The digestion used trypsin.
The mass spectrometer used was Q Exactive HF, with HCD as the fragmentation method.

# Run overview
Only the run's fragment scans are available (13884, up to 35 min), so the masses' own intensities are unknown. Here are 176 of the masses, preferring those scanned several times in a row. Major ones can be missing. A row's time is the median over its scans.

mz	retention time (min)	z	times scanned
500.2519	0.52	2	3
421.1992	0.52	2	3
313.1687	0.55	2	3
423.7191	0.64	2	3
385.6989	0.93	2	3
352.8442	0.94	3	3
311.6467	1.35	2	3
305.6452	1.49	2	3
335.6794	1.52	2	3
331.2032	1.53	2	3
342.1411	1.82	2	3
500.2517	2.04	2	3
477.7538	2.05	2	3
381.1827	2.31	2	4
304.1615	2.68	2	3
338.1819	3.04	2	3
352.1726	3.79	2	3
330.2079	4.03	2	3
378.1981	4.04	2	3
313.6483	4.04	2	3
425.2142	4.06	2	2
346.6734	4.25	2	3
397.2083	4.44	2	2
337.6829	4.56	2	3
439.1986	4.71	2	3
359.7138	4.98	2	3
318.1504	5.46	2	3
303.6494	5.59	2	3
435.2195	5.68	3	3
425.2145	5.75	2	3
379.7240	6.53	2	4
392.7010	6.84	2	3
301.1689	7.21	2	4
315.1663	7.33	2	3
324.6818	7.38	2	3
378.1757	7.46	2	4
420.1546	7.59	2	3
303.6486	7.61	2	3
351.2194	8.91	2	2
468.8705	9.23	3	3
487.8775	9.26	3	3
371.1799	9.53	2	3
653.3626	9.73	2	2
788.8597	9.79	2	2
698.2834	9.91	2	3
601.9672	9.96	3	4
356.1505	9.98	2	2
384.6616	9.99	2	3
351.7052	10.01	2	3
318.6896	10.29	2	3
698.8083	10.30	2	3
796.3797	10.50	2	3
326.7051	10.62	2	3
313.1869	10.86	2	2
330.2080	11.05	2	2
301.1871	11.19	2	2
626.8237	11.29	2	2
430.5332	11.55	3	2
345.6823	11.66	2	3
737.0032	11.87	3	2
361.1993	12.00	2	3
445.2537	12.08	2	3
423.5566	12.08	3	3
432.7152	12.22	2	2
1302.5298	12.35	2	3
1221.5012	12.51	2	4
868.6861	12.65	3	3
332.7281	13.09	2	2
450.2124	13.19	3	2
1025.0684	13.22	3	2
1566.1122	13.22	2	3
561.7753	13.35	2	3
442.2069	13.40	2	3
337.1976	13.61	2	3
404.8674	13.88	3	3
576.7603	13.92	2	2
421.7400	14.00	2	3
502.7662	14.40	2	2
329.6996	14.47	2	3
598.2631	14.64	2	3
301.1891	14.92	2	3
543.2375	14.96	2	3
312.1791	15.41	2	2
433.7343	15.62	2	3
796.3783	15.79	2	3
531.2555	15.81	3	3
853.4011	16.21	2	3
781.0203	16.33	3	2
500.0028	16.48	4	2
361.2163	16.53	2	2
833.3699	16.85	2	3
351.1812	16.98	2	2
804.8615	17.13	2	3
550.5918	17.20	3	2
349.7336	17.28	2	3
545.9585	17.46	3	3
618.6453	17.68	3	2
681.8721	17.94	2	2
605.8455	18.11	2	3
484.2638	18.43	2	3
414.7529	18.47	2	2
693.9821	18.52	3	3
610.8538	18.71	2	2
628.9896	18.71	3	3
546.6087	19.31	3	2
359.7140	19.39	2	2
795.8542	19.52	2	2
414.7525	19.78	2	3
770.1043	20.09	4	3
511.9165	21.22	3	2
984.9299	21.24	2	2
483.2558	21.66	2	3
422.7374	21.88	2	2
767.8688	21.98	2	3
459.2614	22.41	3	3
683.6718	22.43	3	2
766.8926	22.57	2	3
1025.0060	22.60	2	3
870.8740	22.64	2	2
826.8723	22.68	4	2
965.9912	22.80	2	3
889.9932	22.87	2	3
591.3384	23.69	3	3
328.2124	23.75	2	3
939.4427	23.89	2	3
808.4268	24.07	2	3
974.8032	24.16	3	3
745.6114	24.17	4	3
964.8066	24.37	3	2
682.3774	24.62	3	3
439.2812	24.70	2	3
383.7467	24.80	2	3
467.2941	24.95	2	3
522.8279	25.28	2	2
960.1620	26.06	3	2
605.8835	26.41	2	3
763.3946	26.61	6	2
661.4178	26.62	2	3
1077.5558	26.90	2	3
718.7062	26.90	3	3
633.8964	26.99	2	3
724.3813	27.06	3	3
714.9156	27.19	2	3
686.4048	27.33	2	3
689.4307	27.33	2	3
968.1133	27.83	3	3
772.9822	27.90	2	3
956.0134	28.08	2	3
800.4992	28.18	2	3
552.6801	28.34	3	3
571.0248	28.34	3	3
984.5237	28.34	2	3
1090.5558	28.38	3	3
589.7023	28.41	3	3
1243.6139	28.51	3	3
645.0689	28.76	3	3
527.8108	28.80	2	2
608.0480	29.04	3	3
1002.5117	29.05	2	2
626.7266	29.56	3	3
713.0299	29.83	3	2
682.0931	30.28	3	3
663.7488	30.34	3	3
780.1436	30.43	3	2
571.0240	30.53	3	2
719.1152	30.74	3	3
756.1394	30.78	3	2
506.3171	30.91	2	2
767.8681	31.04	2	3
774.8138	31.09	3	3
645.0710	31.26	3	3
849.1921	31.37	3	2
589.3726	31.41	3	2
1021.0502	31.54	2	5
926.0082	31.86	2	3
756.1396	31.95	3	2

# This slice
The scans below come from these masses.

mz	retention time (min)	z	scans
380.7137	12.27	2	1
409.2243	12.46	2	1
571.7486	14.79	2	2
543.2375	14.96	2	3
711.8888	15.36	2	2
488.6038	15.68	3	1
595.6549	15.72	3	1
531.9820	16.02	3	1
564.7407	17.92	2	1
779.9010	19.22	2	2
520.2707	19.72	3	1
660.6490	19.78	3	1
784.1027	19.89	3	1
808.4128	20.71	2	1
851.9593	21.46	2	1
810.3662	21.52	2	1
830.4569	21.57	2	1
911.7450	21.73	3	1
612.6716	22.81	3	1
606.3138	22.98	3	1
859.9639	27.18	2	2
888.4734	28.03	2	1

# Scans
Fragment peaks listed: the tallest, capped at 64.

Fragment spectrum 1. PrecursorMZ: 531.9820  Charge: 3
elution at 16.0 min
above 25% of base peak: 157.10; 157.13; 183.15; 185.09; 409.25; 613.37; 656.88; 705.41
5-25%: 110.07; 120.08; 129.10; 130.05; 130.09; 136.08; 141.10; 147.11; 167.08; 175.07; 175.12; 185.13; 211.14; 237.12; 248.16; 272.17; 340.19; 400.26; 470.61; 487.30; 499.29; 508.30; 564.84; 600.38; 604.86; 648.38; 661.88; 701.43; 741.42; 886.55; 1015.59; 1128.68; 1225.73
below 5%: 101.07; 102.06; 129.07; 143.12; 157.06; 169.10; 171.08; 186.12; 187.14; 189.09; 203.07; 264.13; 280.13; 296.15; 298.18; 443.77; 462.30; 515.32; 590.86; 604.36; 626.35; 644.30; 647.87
Assigned peaks:
- y1, 175.12
- y2, 272.17
- y3, 400.26
- y4, 487.30
- y5, 600.38
- y6, 701.43
- y7, 886.55
- y7++, 443.77
- y8, 1015.59
- y8++, 508.30
- y9, 1128.68
- y9++, 564.84
- y10, 1225.73
- y10++, 613.37
- y11++, 656.88
- y12++, 705.41
- y12+++, 470.61
- b2, 185.13
- y8-H2O++, 499.29
- y10-H2O++, 604.36
- y10-NH3++, 604.86
- y11-H2O++, 647.87
- a2, 157.13
- internal PS-CO, 157.10
- internal PS-H2O, 167.08
- internal LP-CO, 183.15
- internal PS, 185.09
- internal LP, 211.14
- internal LPS, 298.18
- internal PIE, 340.19
- internal PIEK(+57.02)T, 626.35
- E immonium, 102.06
- y11-H2O++ iso1, 648.38
Possible peptides:
1) ALPSPIEK(+57.02)TISKPR (confidence 0.90)

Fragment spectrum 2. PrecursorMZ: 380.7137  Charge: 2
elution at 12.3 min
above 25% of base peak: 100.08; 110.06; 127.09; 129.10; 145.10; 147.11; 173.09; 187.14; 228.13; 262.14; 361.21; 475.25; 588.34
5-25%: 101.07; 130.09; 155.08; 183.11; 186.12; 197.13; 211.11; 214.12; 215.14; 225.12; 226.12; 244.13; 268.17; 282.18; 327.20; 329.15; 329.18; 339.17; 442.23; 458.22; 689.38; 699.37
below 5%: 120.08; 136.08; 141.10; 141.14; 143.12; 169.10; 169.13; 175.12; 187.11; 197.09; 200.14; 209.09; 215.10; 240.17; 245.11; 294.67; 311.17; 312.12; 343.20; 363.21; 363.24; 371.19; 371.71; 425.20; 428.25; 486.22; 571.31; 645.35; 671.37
Assigned peaks:
- y1, 147.11
- y2, 262.14
- y3, 361.21
- y4, 475.25
- y5, 588.34
- y5++, 294.67
- y6, 689.38
- b2, 173.09
- y1-H2O, 129.10
- y1-NH3, 130.09
- y2-H2O, 244.13
- y2-NH3, 245.11
- y3-H2O, 343.20
- y4-NH3, 458.22
- y5-NH3, 571.31
- y6-H2O, 671.37
- b2-H2O, 155.08
- b3-H2O, 268.17
- a2, 145.10
- precursor-H2O++, 371.71
- internal NV-CO, 186.12
- internal VD-CO, 187.11
- internal TL-CO, 187.14
- internal TL-H2O, 197.13
- internal LN-CO, 200.14
- internal NV, 214.12
- internal VD, 215.10
- internal TL, 215.14
- internal LN, 228.13
- internal TLN-H2O, 311.17
- internal LNV, 327.20
- internal NVD, 329.15
- internal TLN, 329.18
- internal TLNV, 428.25
- internal LNVD, 442.23
Possible peptides:
1) ATLNVDK (confidence 0.99)

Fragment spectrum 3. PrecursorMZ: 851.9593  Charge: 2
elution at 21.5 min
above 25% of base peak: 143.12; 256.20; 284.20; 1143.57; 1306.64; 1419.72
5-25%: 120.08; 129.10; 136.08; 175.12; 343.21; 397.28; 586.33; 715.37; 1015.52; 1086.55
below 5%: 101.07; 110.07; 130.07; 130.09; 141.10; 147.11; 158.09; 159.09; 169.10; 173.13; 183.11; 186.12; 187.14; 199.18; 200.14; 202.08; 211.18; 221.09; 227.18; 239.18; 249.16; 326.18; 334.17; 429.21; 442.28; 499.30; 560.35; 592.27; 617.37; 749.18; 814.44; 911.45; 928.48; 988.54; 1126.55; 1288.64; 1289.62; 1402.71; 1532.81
Assigned peaks:
- y1, 175.12
- y3, 343.21
- y4, 442.28
- y5, 499.30
- y6, 586.33
- y7, 715.37
- y8, 814.44
- y9, 928.48
- y10, 1015.52
- y11, 1086.55
- b5, 617.37
- b9, 988.54
- y1-NH3, 158.09
- y3-NH3, 326.18
- y9-NH3, 911.45
- a1, 129.10
- Y immonium, 136.08
Possible peptides:
1) (+43.01)-LLIYAASNVESGVPAR (confidence 0.65)

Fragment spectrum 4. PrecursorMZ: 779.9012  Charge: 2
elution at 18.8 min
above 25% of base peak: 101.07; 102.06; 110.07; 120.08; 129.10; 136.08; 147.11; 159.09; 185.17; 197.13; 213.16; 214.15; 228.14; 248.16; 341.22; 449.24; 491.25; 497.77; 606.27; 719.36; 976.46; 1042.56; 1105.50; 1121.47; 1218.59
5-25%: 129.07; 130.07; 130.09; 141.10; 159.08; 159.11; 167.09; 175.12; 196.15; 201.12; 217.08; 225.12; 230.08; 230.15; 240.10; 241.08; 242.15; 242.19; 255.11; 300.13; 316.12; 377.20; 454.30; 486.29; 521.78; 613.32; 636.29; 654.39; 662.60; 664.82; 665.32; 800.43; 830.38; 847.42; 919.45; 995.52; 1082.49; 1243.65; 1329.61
Assigned peaks:
- y1, 147.11
- y2, 248.16
- y3, 377.20
- y4, 491.25
- y5, 606.27
- y6, 719.36
- y7, 847.42
- y8, 976.46
- y9, 1105.50
- y10, 1218.59
- b2, 213.16
- b3, 341.22
- b4, 454.30
- y1-H2O, 129.10
- y1-NH3, 130.09
- y2-H2O, 230.15
- y7-NH3, 830.38
- y11-NH3, 1329.61
- y11-H2O++, 664.82
- y11-NH3++, 665.32
- a2, 185.17
- internal QL-CO, 214.15
- internal VQ, 228.14
- internal DN, 230.08
- internal QL, 242.15
- Q immonium, 101.07
- E immonium, 102.06
Possible peptides:
1) IVQLEEQLDNETK (confidence 0.99)

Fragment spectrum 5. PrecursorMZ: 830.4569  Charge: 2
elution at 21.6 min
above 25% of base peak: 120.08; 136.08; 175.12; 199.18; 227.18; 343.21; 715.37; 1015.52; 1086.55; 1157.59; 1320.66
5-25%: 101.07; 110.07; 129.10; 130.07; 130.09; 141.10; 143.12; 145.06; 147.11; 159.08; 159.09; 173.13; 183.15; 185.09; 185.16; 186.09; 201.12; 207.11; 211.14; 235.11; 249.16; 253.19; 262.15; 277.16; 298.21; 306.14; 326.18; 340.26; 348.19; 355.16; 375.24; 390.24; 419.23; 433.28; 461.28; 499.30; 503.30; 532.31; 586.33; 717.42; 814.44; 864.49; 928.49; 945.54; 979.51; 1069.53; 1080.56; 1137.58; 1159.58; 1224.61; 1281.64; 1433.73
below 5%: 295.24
Assigned peaks:
- y1, 175.12
- y3, 343.21
- y5, 499.30
- y6, 586.33
- y7, 715.37
- y8, 814.44
- y9, 928.49
- y10, 1015.52
- y11, 1086.55
- y12, 1157.59
- y13, 1320.66
- y14, 1433.73
- b2, 227.18
- b3, 340.26
- b9, 945.54
- y3-NH3, 326.18
- y11-NH3, 1069.53
- a2, 199.18
- internal SG, 145.06
- internal AS, 159.08
- internal YA-CO, 207.11
- internal YA, 235.11
- internal IY-CO, 249.16
- internal IY, 277.16
- internal YAA, 306.14
- internal IYA, 348.19
- internal LIY, 390.24
- internal IYAA, 419.23
- internal LIYA, 461.28
- Y immonium, 136.08
Possible peptides:
1) LLIYAASNVESGVPAR (confidence 0.99)

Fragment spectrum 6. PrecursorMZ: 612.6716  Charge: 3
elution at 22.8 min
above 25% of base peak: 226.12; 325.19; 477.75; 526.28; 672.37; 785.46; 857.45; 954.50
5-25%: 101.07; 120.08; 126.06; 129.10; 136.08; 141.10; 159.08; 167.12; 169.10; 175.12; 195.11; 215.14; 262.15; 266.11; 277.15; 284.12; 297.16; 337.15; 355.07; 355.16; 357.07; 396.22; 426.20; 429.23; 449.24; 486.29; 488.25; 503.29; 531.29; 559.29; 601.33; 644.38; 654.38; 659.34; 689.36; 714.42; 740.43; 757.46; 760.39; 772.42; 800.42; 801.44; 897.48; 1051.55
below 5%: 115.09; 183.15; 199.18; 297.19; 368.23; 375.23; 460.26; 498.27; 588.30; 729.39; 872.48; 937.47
Assigned peaks:
- y1, 175.12
- y2, 262.15
- y3, 375.23
- y4, 503.29
- y5, 689.36
- y6, 760.39
- y7, 857.45
- y7++, 429.23
- y8, 954.50
- y8++, 477.75
- y9, 1051.55
- y9++, 526.28
- b2, 169.10
- b3, 297.16
- b4, 396.22
- b5, 559.29
- b6, 672.37
- b7, 785.46
- y8-NH3, 937.47
- a2, 141.10
- a4, 368.23
- a5, 531.29
- a7, 757.46
- internal PP-CO, 167.12
- internal PP, 195.11
- internal PQ, 226.12
- internal YI, 277.15
- internal PQV, 325.19
- internal PAE(+57.02)-H2O, 337.15
- internal PAE(+57.02), 355.16
- internal PQVY, 488.25
- internal PQVYIL, 714.42
- Q immonium, 101.07
- Y immonium, 136.08
Possible peptides:
1) APQVYILPPPAE(+57.02)QLSR (confidence 0.90)

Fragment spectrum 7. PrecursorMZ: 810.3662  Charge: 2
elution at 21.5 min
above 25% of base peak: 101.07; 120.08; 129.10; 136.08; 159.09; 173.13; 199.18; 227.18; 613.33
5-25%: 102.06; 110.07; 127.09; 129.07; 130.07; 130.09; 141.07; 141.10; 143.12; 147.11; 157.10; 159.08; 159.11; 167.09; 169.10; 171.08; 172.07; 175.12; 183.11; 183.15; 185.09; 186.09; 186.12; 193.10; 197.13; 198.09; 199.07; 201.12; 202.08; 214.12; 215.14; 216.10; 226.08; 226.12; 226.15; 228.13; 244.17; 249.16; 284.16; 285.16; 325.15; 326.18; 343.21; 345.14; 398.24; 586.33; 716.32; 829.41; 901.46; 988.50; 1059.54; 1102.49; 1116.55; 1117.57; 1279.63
Assigned peaks:
- y1, 175.12
- y5, 716.32
- y6, 829.41
- y9, 1102.49
- b2, 201.12
- b2-H2O, 183.11
- b3-H2O, 284.16
- a2, 173.13
- E immonium, 102.06
- F immonium, 120.08
- Y immonium, 136.08
Possible peptides:
1) SLTSEDSAIYFC(+57.02)AR (confidence 0.50)

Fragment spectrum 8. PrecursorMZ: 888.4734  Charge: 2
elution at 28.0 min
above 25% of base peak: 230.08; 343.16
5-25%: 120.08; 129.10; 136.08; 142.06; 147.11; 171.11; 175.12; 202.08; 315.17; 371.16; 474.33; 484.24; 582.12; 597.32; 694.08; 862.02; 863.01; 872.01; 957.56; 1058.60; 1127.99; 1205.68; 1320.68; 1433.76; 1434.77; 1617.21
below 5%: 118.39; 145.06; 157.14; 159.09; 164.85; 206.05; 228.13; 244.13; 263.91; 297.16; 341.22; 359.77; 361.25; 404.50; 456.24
Assigned peaks:
- y1, 147.11
- y3, 361.25
- y4, 474.33
- y9, 957.56
- y10, 1058.60
- y11, 1205.68
- y13, 1433.76
- b2, 230.08
- b3, 343.16
- b4, 456.24
- y1-H2O, 129.10
- a1, 145.06
- a2, 202.08
- a3, 315.17
- internal GI, 171.11
- internal PGSE, 371.16
- internal PGSEL, 484.24
- internal PGSELL, 597.32
- F immonium, 120.08
- y13 iso1, 1434.77
Possible peptides:
1) (+57.02)-DGIIDFTPGSELLITK (confidence 0.70)

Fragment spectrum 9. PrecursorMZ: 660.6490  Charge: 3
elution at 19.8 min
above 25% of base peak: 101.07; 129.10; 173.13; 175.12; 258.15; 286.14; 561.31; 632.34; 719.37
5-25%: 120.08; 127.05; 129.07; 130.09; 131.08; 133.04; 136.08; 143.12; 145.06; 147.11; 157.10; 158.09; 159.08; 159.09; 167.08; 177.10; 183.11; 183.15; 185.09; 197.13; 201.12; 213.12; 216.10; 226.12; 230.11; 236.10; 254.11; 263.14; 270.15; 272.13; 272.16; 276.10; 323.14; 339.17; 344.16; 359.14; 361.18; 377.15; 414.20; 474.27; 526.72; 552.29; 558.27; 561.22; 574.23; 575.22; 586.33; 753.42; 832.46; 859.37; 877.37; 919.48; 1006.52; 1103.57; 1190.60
Assigned peaks:
- y1, 175.12
- y3, 361.18
- y4, 474.27
- y6, 632.34
- y7, 719.37
- y8, 832.46
- y9, 919.48
- y10, 1006.52
- y11, 1103.57
- y11++, 552.29
- y12, 1190.60
- b2, 286.14
- b3, 414.20
- b7, 877.37
- y1-NH3, 158.09
- y3-NH3, 344.16
- a1, 145.06
- a2, 258.15
- internal SA-CO, 131.08
- internal SP-CO, 157.10
- internal SA, 159.08
- internal SP-H2O, 167.08
- internal SL-CO, 173.13
- internal SL-H2O, 183.11
- internal SP, 185.09
- internal SL, 201.12
- internal QS, 216.10
- internal TQ, 230.11
- internal SPS-H2O, 254.11
- internal SPS, 272.13
- internal LSA, 272.16
- internal QM(+15.99), 276.10
- internal QM(+15.99)T-H2O, 359.14
- internal QM(+15.99)T, 377.15
- Q immonium, 101.07
Possible peptides:
1) (+57.02)-DIQM(+15.99)TQSPSSLSASLGER (confidence 0.65)
2) D(+57.02)IQM(+15.99)TQSPSSLSASLGER (confidence 0.10)
Too few site-determining ions to place the modification firmly.

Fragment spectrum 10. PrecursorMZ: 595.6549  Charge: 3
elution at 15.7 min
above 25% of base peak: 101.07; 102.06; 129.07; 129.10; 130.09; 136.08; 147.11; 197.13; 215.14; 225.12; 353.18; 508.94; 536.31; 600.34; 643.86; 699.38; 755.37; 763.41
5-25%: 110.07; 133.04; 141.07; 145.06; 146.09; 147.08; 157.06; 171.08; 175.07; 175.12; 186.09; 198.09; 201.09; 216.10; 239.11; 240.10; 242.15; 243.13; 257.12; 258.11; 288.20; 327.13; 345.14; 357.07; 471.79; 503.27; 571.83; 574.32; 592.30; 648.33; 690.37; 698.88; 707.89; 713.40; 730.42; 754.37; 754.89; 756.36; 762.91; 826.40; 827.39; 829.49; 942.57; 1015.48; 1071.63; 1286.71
Assigned peaks:
- y1, 147.11
- y6, 574.32
- y7, 730.42
- y8, 829.49
- y9, 942.57
- y9++, 471.79
- y10, 1071.63
- y10++, 536.31
- y11++, 571.83
- y12++, 600.34
- y13, 1286.71
- y13++, 643.86
- y14++, 707.89
- b2, 243.13
- y1-H2O, 129.10
- y1-NH3, 130.09
- y7-NH3, 713.40
- y14-H2O++, 698.88
- y14-NH3++, 699.38
- y15-H2O++, 762.91
- y15-NH3++, 763.41
- b2-H2O, 225.12
- b3-H2O, 353.18
- a1, 102.06
- a2, 215.14
- internal GA, 129.07
- internal SG, 145.06
- internal SS-CO, 147.08
- internal SS-H2O, 157.06
- internal SS, 175.07
- internal QS-H2O, 198.09
- internal AE, 201.09
- internal QS, 216.10
- internal GAE-H2O, 240.10
- internal LQ, 242.15
- internal QQ, 257.12
- internal GAE, 258.11
- internal SGAE, 345.14
- Q immonium, 101.07
Possible peptides:
1) ELQQSGAELVRPGSSVK (confidence 0.99)

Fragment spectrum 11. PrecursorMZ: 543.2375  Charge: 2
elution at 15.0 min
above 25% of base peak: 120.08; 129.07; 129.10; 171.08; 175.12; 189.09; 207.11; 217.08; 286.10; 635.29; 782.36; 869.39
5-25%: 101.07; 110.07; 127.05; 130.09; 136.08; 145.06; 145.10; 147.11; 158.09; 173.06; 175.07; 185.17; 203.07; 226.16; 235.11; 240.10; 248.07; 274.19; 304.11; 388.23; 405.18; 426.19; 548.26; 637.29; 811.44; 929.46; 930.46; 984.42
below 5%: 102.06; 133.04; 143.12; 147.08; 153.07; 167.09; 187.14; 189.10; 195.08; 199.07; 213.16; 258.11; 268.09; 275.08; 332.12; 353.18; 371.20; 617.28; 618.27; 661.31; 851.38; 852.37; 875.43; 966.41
Assigned peaks:
- y1, 175.12
- y2, 274.19
- y3, 388.23
- y4, 548.26
- y5, 635.29
- y6, 782.36
- y7, 869.39
- y8, 984.42
- b2, 217.08
- b3, 304.11
- y1-NH3, 158.09
- y3-NH3, 371.20
- y5-H2O, 617.28
- y5-NH3, 618.27
- y7-H2O, 851.38
- y7-NH3, 852.37
- y7-H2O++, 426.19
- y8-H2O, 966.41
- b2-H2O, 199.07
- b3-H2O, 286.10
- a2, 189.09
- internal DS-CO, 175.07
- internal DS, 203.07
- internal SF-CO, 207.11
- internal SF, 235.11
- internal SC(+57.02), 248.07
- internal C(+57.02)N, 275.08
- F immonium, 120.08
- C(cam) immonium, 133.04
Possible peptides:
1) TDSFSC(+57.02)NVR (confidence 0.99)

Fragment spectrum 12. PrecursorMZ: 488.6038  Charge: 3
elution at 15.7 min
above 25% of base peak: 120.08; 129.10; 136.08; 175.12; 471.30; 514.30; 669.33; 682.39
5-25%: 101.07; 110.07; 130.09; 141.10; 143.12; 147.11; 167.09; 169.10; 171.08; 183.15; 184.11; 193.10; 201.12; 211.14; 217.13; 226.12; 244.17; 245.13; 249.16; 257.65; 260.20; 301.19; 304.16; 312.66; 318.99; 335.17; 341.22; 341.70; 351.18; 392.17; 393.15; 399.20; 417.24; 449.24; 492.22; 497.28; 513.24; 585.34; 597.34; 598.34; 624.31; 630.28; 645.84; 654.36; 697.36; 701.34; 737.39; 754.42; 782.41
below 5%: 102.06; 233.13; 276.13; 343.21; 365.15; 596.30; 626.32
Assigned peaks:
- y1, 147.11
- y2, 244.17
- y5, 514.30
- y5++, 257.65
- y7, 682.39
- y7++, 341.70
- b2, 226.12
- b8, 782.41
- y1-H2O, 129.10
- y1-NH3, 130.09
- y5-NH3, 497.28
- b6-NH3++, 304.16
- a1, 101.07
- a8, 754.42
Possible peptides:
1) (+57.02)-APAKAQASAPAQAPK (confidence 0.15)
2) (+57.02)-APAKAQASPAAQAPK (confidence 0.15)
3) APAK(+57.02)AQASAPAQAPK (confidence 0.05)

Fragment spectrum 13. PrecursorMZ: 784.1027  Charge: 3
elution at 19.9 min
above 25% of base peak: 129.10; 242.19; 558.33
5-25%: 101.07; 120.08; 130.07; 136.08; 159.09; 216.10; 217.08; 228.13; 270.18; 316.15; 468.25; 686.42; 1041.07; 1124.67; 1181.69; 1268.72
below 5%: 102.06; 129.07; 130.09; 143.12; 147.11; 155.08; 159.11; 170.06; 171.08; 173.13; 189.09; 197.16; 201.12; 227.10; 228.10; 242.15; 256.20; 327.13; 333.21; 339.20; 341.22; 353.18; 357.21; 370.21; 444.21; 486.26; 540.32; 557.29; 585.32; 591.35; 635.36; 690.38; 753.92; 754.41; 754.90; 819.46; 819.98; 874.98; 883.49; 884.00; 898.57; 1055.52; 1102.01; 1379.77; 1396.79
Assigned peaks:
- y1, 147.11
- y3, 333.21
- y6, 558.33
- y7, 686.42
- y9, 898.57
- y11, 1124.67
- y12, 1181.69
- y12++, 591.35
- y13, 1268.72
- y14, 1396.79
- y16++, 819.46
- y17++, 883.49
- y20++, 1041.07
- b3, 270.18
- b4, 357.21
- b5, 486.26
- b6, 585.32
- y1-NH3, 130.09
- y6-H2O, 540.32
- y14-NH3, 1379.77
- y14-NH3++, 690.38
- y15-H2O++, 753.92
- y15-NH3++, 754.41
- y17-NH3++, 874.98
- b4-H2O, 339.20
- b5-H2O, 468.25
- a2, 129.10
- a3, 242.19
- internal GA, 129.07
- internal GP, 155.08
- internal LS-CO, 173.13
- internal SE-CO, 189.09
- internal LS, 201.12
- internal QS, 216.10
- internal SE, 217.08
- internal PE, 227.10
- internal VQ, 228.13
- internal QL, 242.15
- internal VQL, 341.22
- internal QLQ, 370.21
- internal SEVQ, 444.21
- Q immonium, 101.07
- E immonium, 102.06
- y17++ iso1, 884.00
Possible peptides:
1) GVLSEVQLQQSGPELVKPGASVK (confidence 0.99)

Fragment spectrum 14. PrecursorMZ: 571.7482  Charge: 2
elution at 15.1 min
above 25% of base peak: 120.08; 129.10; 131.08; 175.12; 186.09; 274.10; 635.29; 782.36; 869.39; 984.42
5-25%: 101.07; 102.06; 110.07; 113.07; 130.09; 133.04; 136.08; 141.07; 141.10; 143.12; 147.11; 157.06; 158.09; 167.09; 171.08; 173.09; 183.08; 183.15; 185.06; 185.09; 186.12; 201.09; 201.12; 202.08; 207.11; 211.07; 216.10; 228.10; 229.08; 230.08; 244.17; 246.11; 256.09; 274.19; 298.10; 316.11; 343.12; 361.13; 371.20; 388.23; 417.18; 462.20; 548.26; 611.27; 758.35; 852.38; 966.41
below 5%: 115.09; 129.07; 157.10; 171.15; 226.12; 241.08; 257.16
Against scan 11, this peptide measures about 57.02 Da heavier. The peaks in common include scan 11's y1, y2, y3, y4, y5, y6, y7 and y8. Moved by the same mass: scan 11's b2 to 274.10, b3 to 361.13.
Assigned peaks:
- y1, 175.12
- y2, 274.19
- y3, 388.23
- y4, 548.26
- y5, 635.29
- y6, 782.36
- y7, 869.39
- y8, 984.42
- b2, 274.10
- b3, 361.13
- y1-NH3, 158.09
- y2-NH3, 257.16
- y3-NH3, 371.20
- y8-H2O, 966.41
- b2-H2O, 256.09
- b3-H2O, 343.12
- a1, 131.08
- a2, 246.11
- F immonium, 120.08
- C(cam) immonium, 133.04
Possible peptides:
1) (+57.02)-TDSFSC(+57.02)NVR (confidence 0.85)

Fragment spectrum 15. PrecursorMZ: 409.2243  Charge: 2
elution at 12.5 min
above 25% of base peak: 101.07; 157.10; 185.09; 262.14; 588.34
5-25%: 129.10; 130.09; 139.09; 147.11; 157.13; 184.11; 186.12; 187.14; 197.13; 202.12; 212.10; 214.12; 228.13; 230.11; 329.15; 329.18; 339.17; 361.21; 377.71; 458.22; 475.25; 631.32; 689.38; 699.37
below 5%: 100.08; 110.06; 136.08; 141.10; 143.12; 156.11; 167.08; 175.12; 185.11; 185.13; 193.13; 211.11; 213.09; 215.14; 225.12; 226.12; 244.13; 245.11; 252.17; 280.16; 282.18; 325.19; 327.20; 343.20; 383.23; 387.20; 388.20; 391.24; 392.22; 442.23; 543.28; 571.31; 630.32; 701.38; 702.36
Against scan 2, this peptide measures about 57.02 Da heavier. Shared peaks include scan 2's y1, y2, y3, y4, y5 and y6. Moved by the same mass: scan 2's b2 to 230.11.
Assigned peaks:
- y1, 147.11
- y2, 262.14
- y3, 361.21
- y4, 475.25
- y5, 588.34
- y6, 689.38
- b2, 230.11
- b3, 343.20
- y1-H2O, 129.10
- y1-NH3, 130.09
- y2-H2O, 244.13
- y2-NH3, 245.11
- y4-NH3, 458.22
- y5-NH3, 571.31
- b2-H2O, 212.10
- b3-H2O, 325.19
- a1, 101.07
- a2, 202.12
- internal NV-CO, 186.12
- internal TL-CO, 187.14
- internal TL-H2O, 197.13
- internal NV, 214.12
- internal TL, 215.14
- internal LN, 228.13
- internal LNV, 327.20
- internal NVD, 329.15
- internal TLN, 329.18
- internal LNVD, 442.23
Possible peptides:
1) (+57.02)-ATLNVDK (confidence 0.85)

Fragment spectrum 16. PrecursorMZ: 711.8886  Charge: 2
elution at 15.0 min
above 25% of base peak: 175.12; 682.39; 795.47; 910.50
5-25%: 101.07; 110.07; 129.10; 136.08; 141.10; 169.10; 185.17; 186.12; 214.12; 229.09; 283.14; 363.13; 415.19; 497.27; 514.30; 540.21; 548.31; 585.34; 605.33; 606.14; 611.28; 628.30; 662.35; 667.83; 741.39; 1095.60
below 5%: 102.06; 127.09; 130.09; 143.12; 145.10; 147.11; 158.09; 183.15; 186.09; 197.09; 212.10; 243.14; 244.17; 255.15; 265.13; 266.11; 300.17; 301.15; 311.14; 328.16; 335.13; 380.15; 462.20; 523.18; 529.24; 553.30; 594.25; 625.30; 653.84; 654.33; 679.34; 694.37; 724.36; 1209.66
Assigned peaks:
- y1, 175.12
- y4, 514.30
- y5, 585.34
- y6, 682.39
- y7, 795.47
- y8, 910.50
- y9++, 548.31
- y10, 1209.66
- y10++, 605.33
- y11++, 662.35
- b2, 214.12
- b3, 328.16
- b5, 628.30
- b6, 741.39
- y1-NH3, 158.09
- y4-NH3, 497.27
- y11-NH3++, 653.84
- b2-NH3, 197.09
- b3-NH3, 311.14
- b5-NH3, 611.28
- b6-NH3, 724.36
- a2, 186.12
- a3, 300.17
- internal PA-CO, 141.10
- internal PA, 169.10
- internal NN, 229.09
- internal K(+57.02)D, 301.15
- internal NK(+57.02)D, 415.19
- internal NNK(+57.02)D, 529.24
- E immonium, 102.06
Possible peptides:
1) VNNK(+57.02)DLPAPIER (confidence 0.75)

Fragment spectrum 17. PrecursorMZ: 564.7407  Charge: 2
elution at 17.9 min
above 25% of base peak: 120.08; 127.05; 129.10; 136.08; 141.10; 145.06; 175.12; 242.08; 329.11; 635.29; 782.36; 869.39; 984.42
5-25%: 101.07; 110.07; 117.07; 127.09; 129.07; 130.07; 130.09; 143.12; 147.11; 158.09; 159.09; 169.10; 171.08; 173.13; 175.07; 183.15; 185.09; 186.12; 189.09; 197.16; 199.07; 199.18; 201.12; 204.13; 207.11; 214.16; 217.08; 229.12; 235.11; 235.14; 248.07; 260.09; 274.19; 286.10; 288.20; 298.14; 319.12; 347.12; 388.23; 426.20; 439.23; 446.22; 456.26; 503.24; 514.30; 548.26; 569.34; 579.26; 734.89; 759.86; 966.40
Compared with scan 14, the neutral mass is about 14.02 Da lighter. The peaks in common include scan 14's y1, y2, y3, y4, y5, y6, y7 and y8. Shifted by that mass: scan 14's b2 to 260.09, b3 to 347.12.
Assigned peaks:
- y1, 175.12
- y2, 274.19
- y3, 388.23
- y4, 548.26
- y5, 635.29
- y6, 782.36
- y7, 869.39
- y8, 984.42
- b1, 145.06
- b2, 260.09
- b3, 347.12
- y1-NH3, 158.09
- y7-H2O++, 426.20
- b2-H2O, 242.08
- b3-H2O, 329.11
- a1, 117.07
- a3, 319.12
- internal SF-CO, 207.11
- internal SF, 235.11
- internal SC(+57.02), 248.07
- F immonium, 120.08
Possible peptides:
1) (+43.01)-TDSFSC(+57.02)NVR (confidence 0.90)

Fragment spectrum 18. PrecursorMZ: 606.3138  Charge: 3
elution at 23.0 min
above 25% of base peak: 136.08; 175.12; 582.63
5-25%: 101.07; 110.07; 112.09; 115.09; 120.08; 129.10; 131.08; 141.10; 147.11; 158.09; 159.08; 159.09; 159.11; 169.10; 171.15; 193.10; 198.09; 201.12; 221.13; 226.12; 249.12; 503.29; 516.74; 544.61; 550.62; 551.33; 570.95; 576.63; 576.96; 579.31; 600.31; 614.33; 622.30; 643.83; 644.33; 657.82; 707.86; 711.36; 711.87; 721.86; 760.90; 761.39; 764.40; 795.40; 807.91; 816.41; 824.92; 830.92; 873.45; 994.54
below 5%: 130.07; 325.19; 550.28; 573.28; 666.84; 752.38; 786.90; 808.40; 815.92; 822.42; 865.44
Relative to scan 6, the neutral mass is about 19.07 Da lighter. Recurring here: that scan's b2, y1 and y4. Moved by the same mass, divided by the ion's charge: scan 6's y9++ to 516.74.
Assigned peaks:
- y1, 175.12
- y4, 503.29
- y9++, 516.74
- y10++, 573.28
- y12++, 711.36
- y13++, 760.90
- y14++, 824.92
- y14+++, 550.28
- y15++, 873.45
- y15+++, 582.63
- b2, 169.10
- y1-NH3, 158.09
- y13-NH3++, 752.38
- y14-H2O++, 815.92
- y14-NH3++, 816.41
- a2, 141.10
- precursor-H2O+++, 600.31
- internal PQV, 325.19
- Q immonium, 101.07
- R-NH3 immonium, 112.09
- Y immonium, 136.08
- y13++ iso1, 761.39
Possible peptides:
1) APQVYILPPPAEQLSR + a calcium ion in place of two protons (+37.947 Da) (site open) (confidence 0.90)

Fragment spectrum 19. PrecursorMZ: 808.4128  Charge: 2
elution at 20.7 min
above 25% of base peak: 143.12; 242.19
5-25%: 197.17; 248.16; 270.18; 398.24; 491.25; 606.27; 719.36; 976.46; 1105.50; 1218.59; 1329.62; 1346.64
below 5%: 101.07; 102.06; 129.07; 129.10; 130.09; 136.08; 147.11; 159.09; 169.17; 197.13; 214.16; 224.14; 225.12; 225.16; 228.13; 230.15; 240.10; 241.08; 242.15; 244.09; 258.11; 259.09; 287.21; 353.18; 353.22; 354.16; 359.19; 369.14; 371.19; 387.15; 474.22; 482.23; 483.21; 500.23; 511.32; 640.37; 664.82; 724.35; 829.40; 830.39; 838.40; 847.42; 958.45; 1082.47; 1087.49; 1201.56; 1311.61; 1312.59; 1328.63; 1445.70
Against scan 4, this peptide measures about 57.02 Da heavier. Recurring here: that scan's y2, y4, y5, y6, y7, y8, y9 and y10. Shifted by that mass: that scan's b2 to 270.18, b3 to 398.24, b4 to 511.32.
Assigned peaks:
- y1, 147.11
- y2, 248.16
- y4, 491.25
- y5, 606.27
- y6, 719.36
- y7, 847.42
- y8, 976.46
- y9, 1105.50
- y10, 1218.59
- y11, 1346.64
- y12, 1445.70
- b2, 270.18
- b3, 398.24
- b4, 511.32
- b5, 640.37
- y1-H2O, 129.10
- y1-NH3, 130.09
- y2-H2O, 230.15
- y3-H2O, 359.19
- y4-NH3, 474.22
- y7-H2O, 829.40
- y7-NH3, 830.39
- y8-H2O, 958.45
- y9-H2O, 1087.49
- y10-NH3, 1201.56
- y11-H2O, 1328.63
- y11-NH3, 1329.62
- y11-H2O++, 664.82
- a1, 143.12
- a2, 242.19
- internal QL-CO, 214.16
- internal VQ, 228.13
- internal EQ-H2O, 240.10
- internal EE-H2O, 241.08
- internal QL, 242.15
- internal NE, 244.09
- internal EQ, 258.11
- internal EE, 259.09
- internal QLE-H2O, 353.18
- internal EEQ-H2O, 369.14
- internal QLE, 371.19
- internal EEQ, 387.15
- internal QLEE, 500.23
- Q immonium, 101.07
- E immonium, 102.06
Possible peptides:
1) (+57.02)-IVQLEEQLDNETK (confidence 0.85)

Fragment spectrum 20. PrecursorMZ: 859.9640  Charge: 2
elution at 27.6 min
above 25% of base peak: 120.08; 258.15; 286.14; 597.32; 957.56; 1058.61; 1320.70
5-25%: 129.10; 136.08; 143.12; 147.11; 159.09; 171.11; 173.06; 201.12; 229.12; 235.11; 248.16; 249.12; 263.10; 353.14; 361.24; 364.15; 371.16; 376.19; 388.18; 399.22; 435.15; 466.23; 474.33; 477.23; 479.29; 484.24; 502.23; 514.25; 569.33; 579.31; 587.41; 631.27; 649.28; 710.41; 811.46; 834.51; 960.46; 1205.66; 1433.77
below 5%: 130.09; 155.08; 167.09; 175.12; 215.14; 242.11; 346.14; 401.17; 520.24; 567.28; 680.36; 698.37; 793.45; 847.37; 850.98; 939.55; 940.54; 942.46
Assigned peaks:
- y1, 147.11
- y2, 248.16
- y3, 361.24
- y4, 474.33
- y5, 587.41
- y9, 957.56
- y9++, 479.29
- y10, 1058.61
- y12, 1320.70
- b2, 173.06
- b3, 286.14
- b4, 399.22
- b5, 514.25
- y1-H2O, 129.10
- y1-NH3, 130.09
- y9-H2O, 939.55
- y9-NH3, 940.54
- y15-H2O++, 793.45
- a3, 258.15
- internal GI-CO, 143.12
- internal PG, 155.08
- internal GI, 171.11
- internal ID-CO, 201.12
- internal IT, 215.14
- internal ID, 229.12
- internal DF-CO, 235.11
- internal PGS, 242.11
- internal FT, 249.12
- internal DF, 263.10
- internal DFT-H2O, 346.14
- internal DFT, 364.15
- internal PGSE, 371.16
- internal IDF, 376.19
- internal IDFT, 477.23
- internal PGSEL, 484.24
- internal PGSELL, 597.32
- F immonium, 120.08
Possible peptides:
1) DGIIDFTPGSELLITK (confidence 0.99)

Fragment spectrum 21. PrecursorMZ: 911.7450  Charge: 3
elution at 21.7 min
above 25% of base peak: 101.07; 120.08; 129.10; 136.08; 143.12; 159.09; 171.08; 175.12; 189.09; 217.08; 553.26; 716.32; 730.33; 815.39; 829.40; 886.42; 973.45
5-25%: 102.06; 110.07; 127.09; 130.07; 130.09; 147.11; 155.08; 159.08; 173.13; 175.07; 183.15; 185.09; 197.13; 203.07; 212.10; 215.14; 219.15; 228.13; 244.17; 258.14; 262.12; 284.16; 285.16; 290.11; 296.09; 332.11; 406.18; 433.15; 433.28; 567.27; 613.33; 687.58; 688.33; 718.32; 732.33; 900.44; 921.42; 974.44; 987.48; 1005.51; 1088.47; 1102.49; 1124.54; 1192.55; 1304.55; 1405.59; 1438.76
Assigned peaks:
- y1, 175.12
- y3, 406.18
- y4, 553.26
- y5, 716.32
- y6, 815.39
- y7, 886.42
- y8, 973.45
- y9, 1088.47
- y11, 1304.55
- y12, 1405.59
- b2, 175.07
- internal SAV, 258.14
- internal SED, 332.11
- internal TSED, 433.15
- E immonium, 102.06
- F immonium, 120.08
- Y immonium, 136.08
Possible peptides:
1) SSSTAYMELRSLTSEDSAVYFC(+57.02)AR with an M+2 precursor (confidence 0.90)

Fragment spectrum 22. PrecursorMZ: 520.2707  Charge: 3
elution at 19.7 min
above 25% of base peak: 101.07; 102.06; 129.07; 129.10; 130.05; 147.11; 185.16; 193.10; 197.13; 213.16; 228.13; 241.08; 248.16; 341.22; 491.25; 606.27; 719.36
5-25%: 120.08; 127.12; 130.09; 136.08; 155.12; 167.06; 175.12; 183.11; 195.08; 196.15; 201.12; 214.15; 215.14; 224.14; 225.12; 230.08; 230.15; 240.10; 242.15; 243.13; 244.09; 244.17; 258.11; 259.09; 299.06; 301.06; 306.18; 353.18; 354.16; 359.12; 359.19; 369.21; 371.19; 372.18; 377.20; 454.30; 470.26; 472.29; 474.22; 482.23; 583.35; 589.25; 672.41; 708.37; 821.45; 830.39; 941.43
The same neutral mass as scan 4, at another charge. Recurring here: scan 4's b3, b4, y1, y2, y3, y4, y5 and y6.
Assigned peaks:
- y1, 147.11
- y2, 248.16
- y3, 377.20
- y4, 491.25
- y5, 606.27
- y6, 719.36
- b2, 213.16
- b3, 341.22
- b4, 454.30
- b5, 583.35
- y1-H2O, 129.10
- y1-NH3, 130.09
- y2-H2O, 230.15
- y3-H2O, 359.19
- y4-NH3, 474.22
- y5-NH3, 589.25
- y7-NH3, 830.39
- a2, 185.16
- internal QLE-H2O, 353.18
- internal LEE-H2O, 354.16
- internal DNE, 359.12
- internal QLE, 371.19
- internal LEE, 372.18
- internal VQLE, 470.26
- Q immonium, 101.07
- E immonium, 102.06
Possible peptides:
1) IVQLEEQLDNETK (confidence 0.99)

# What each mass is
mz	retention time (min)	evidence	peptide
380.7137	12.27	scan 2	ATLNVDK
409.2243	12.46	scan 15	(+57.02)-ATLNVDK
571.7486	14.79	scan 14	(+57.02)-TDSFSC(+57.02)NVR
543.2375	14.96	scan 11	TDSFSC(+57.02)NVR
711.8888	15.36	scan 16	VNNK(+57.02)DLPAPIER (uncertain)
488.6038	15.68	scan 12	(+57.02)-APAKAQASAPAQAPK (only a guess)
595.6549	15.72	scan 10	ELQQSGAELVRPGSSVK
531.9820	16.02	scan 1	ALPSPIEK(+57.02)TISKPR
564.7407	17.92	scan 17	(+43.01)-TDSFSC(+57.02)NVR
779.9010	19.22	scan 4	IVQLEEQLDNETK
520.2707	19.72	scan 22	IVQLEEQLDNETK
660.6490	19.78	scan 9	(+57.02)-DIQM(+15.99)TQSPSSLSASLGER (uncertain)
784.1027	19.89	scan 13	GVLSEVQLQQSGPELVKPGASVK
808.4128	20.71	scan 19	(+57.02)-IVQLEEQLDNETK
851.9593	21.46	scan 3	(+43.01)-LLIYAASNVESGVPAR (uncertain)
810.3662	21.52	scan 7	SLTSEDSAIYFC(+57.02)AR (uncertain)
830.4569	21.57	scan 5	LLIYAASNVESGVPAR
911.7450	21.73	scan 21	SSSTAYMELRSLTSEDSAVYFC(+57.02)AR with an M+2 precursor
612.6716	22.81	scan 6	APQVYILPPPAE(+57.02)QLSR
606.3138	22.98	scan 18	APQVYILPPPAEQLSR, carrying a calcium ion in place of two protons (+37.947 Da) at an undetermined site
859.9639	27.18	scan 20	DGIIDFTPGSELLITK
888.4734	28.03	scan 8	(+57.02)-DGIIDFTPGSELLITK (uncertain)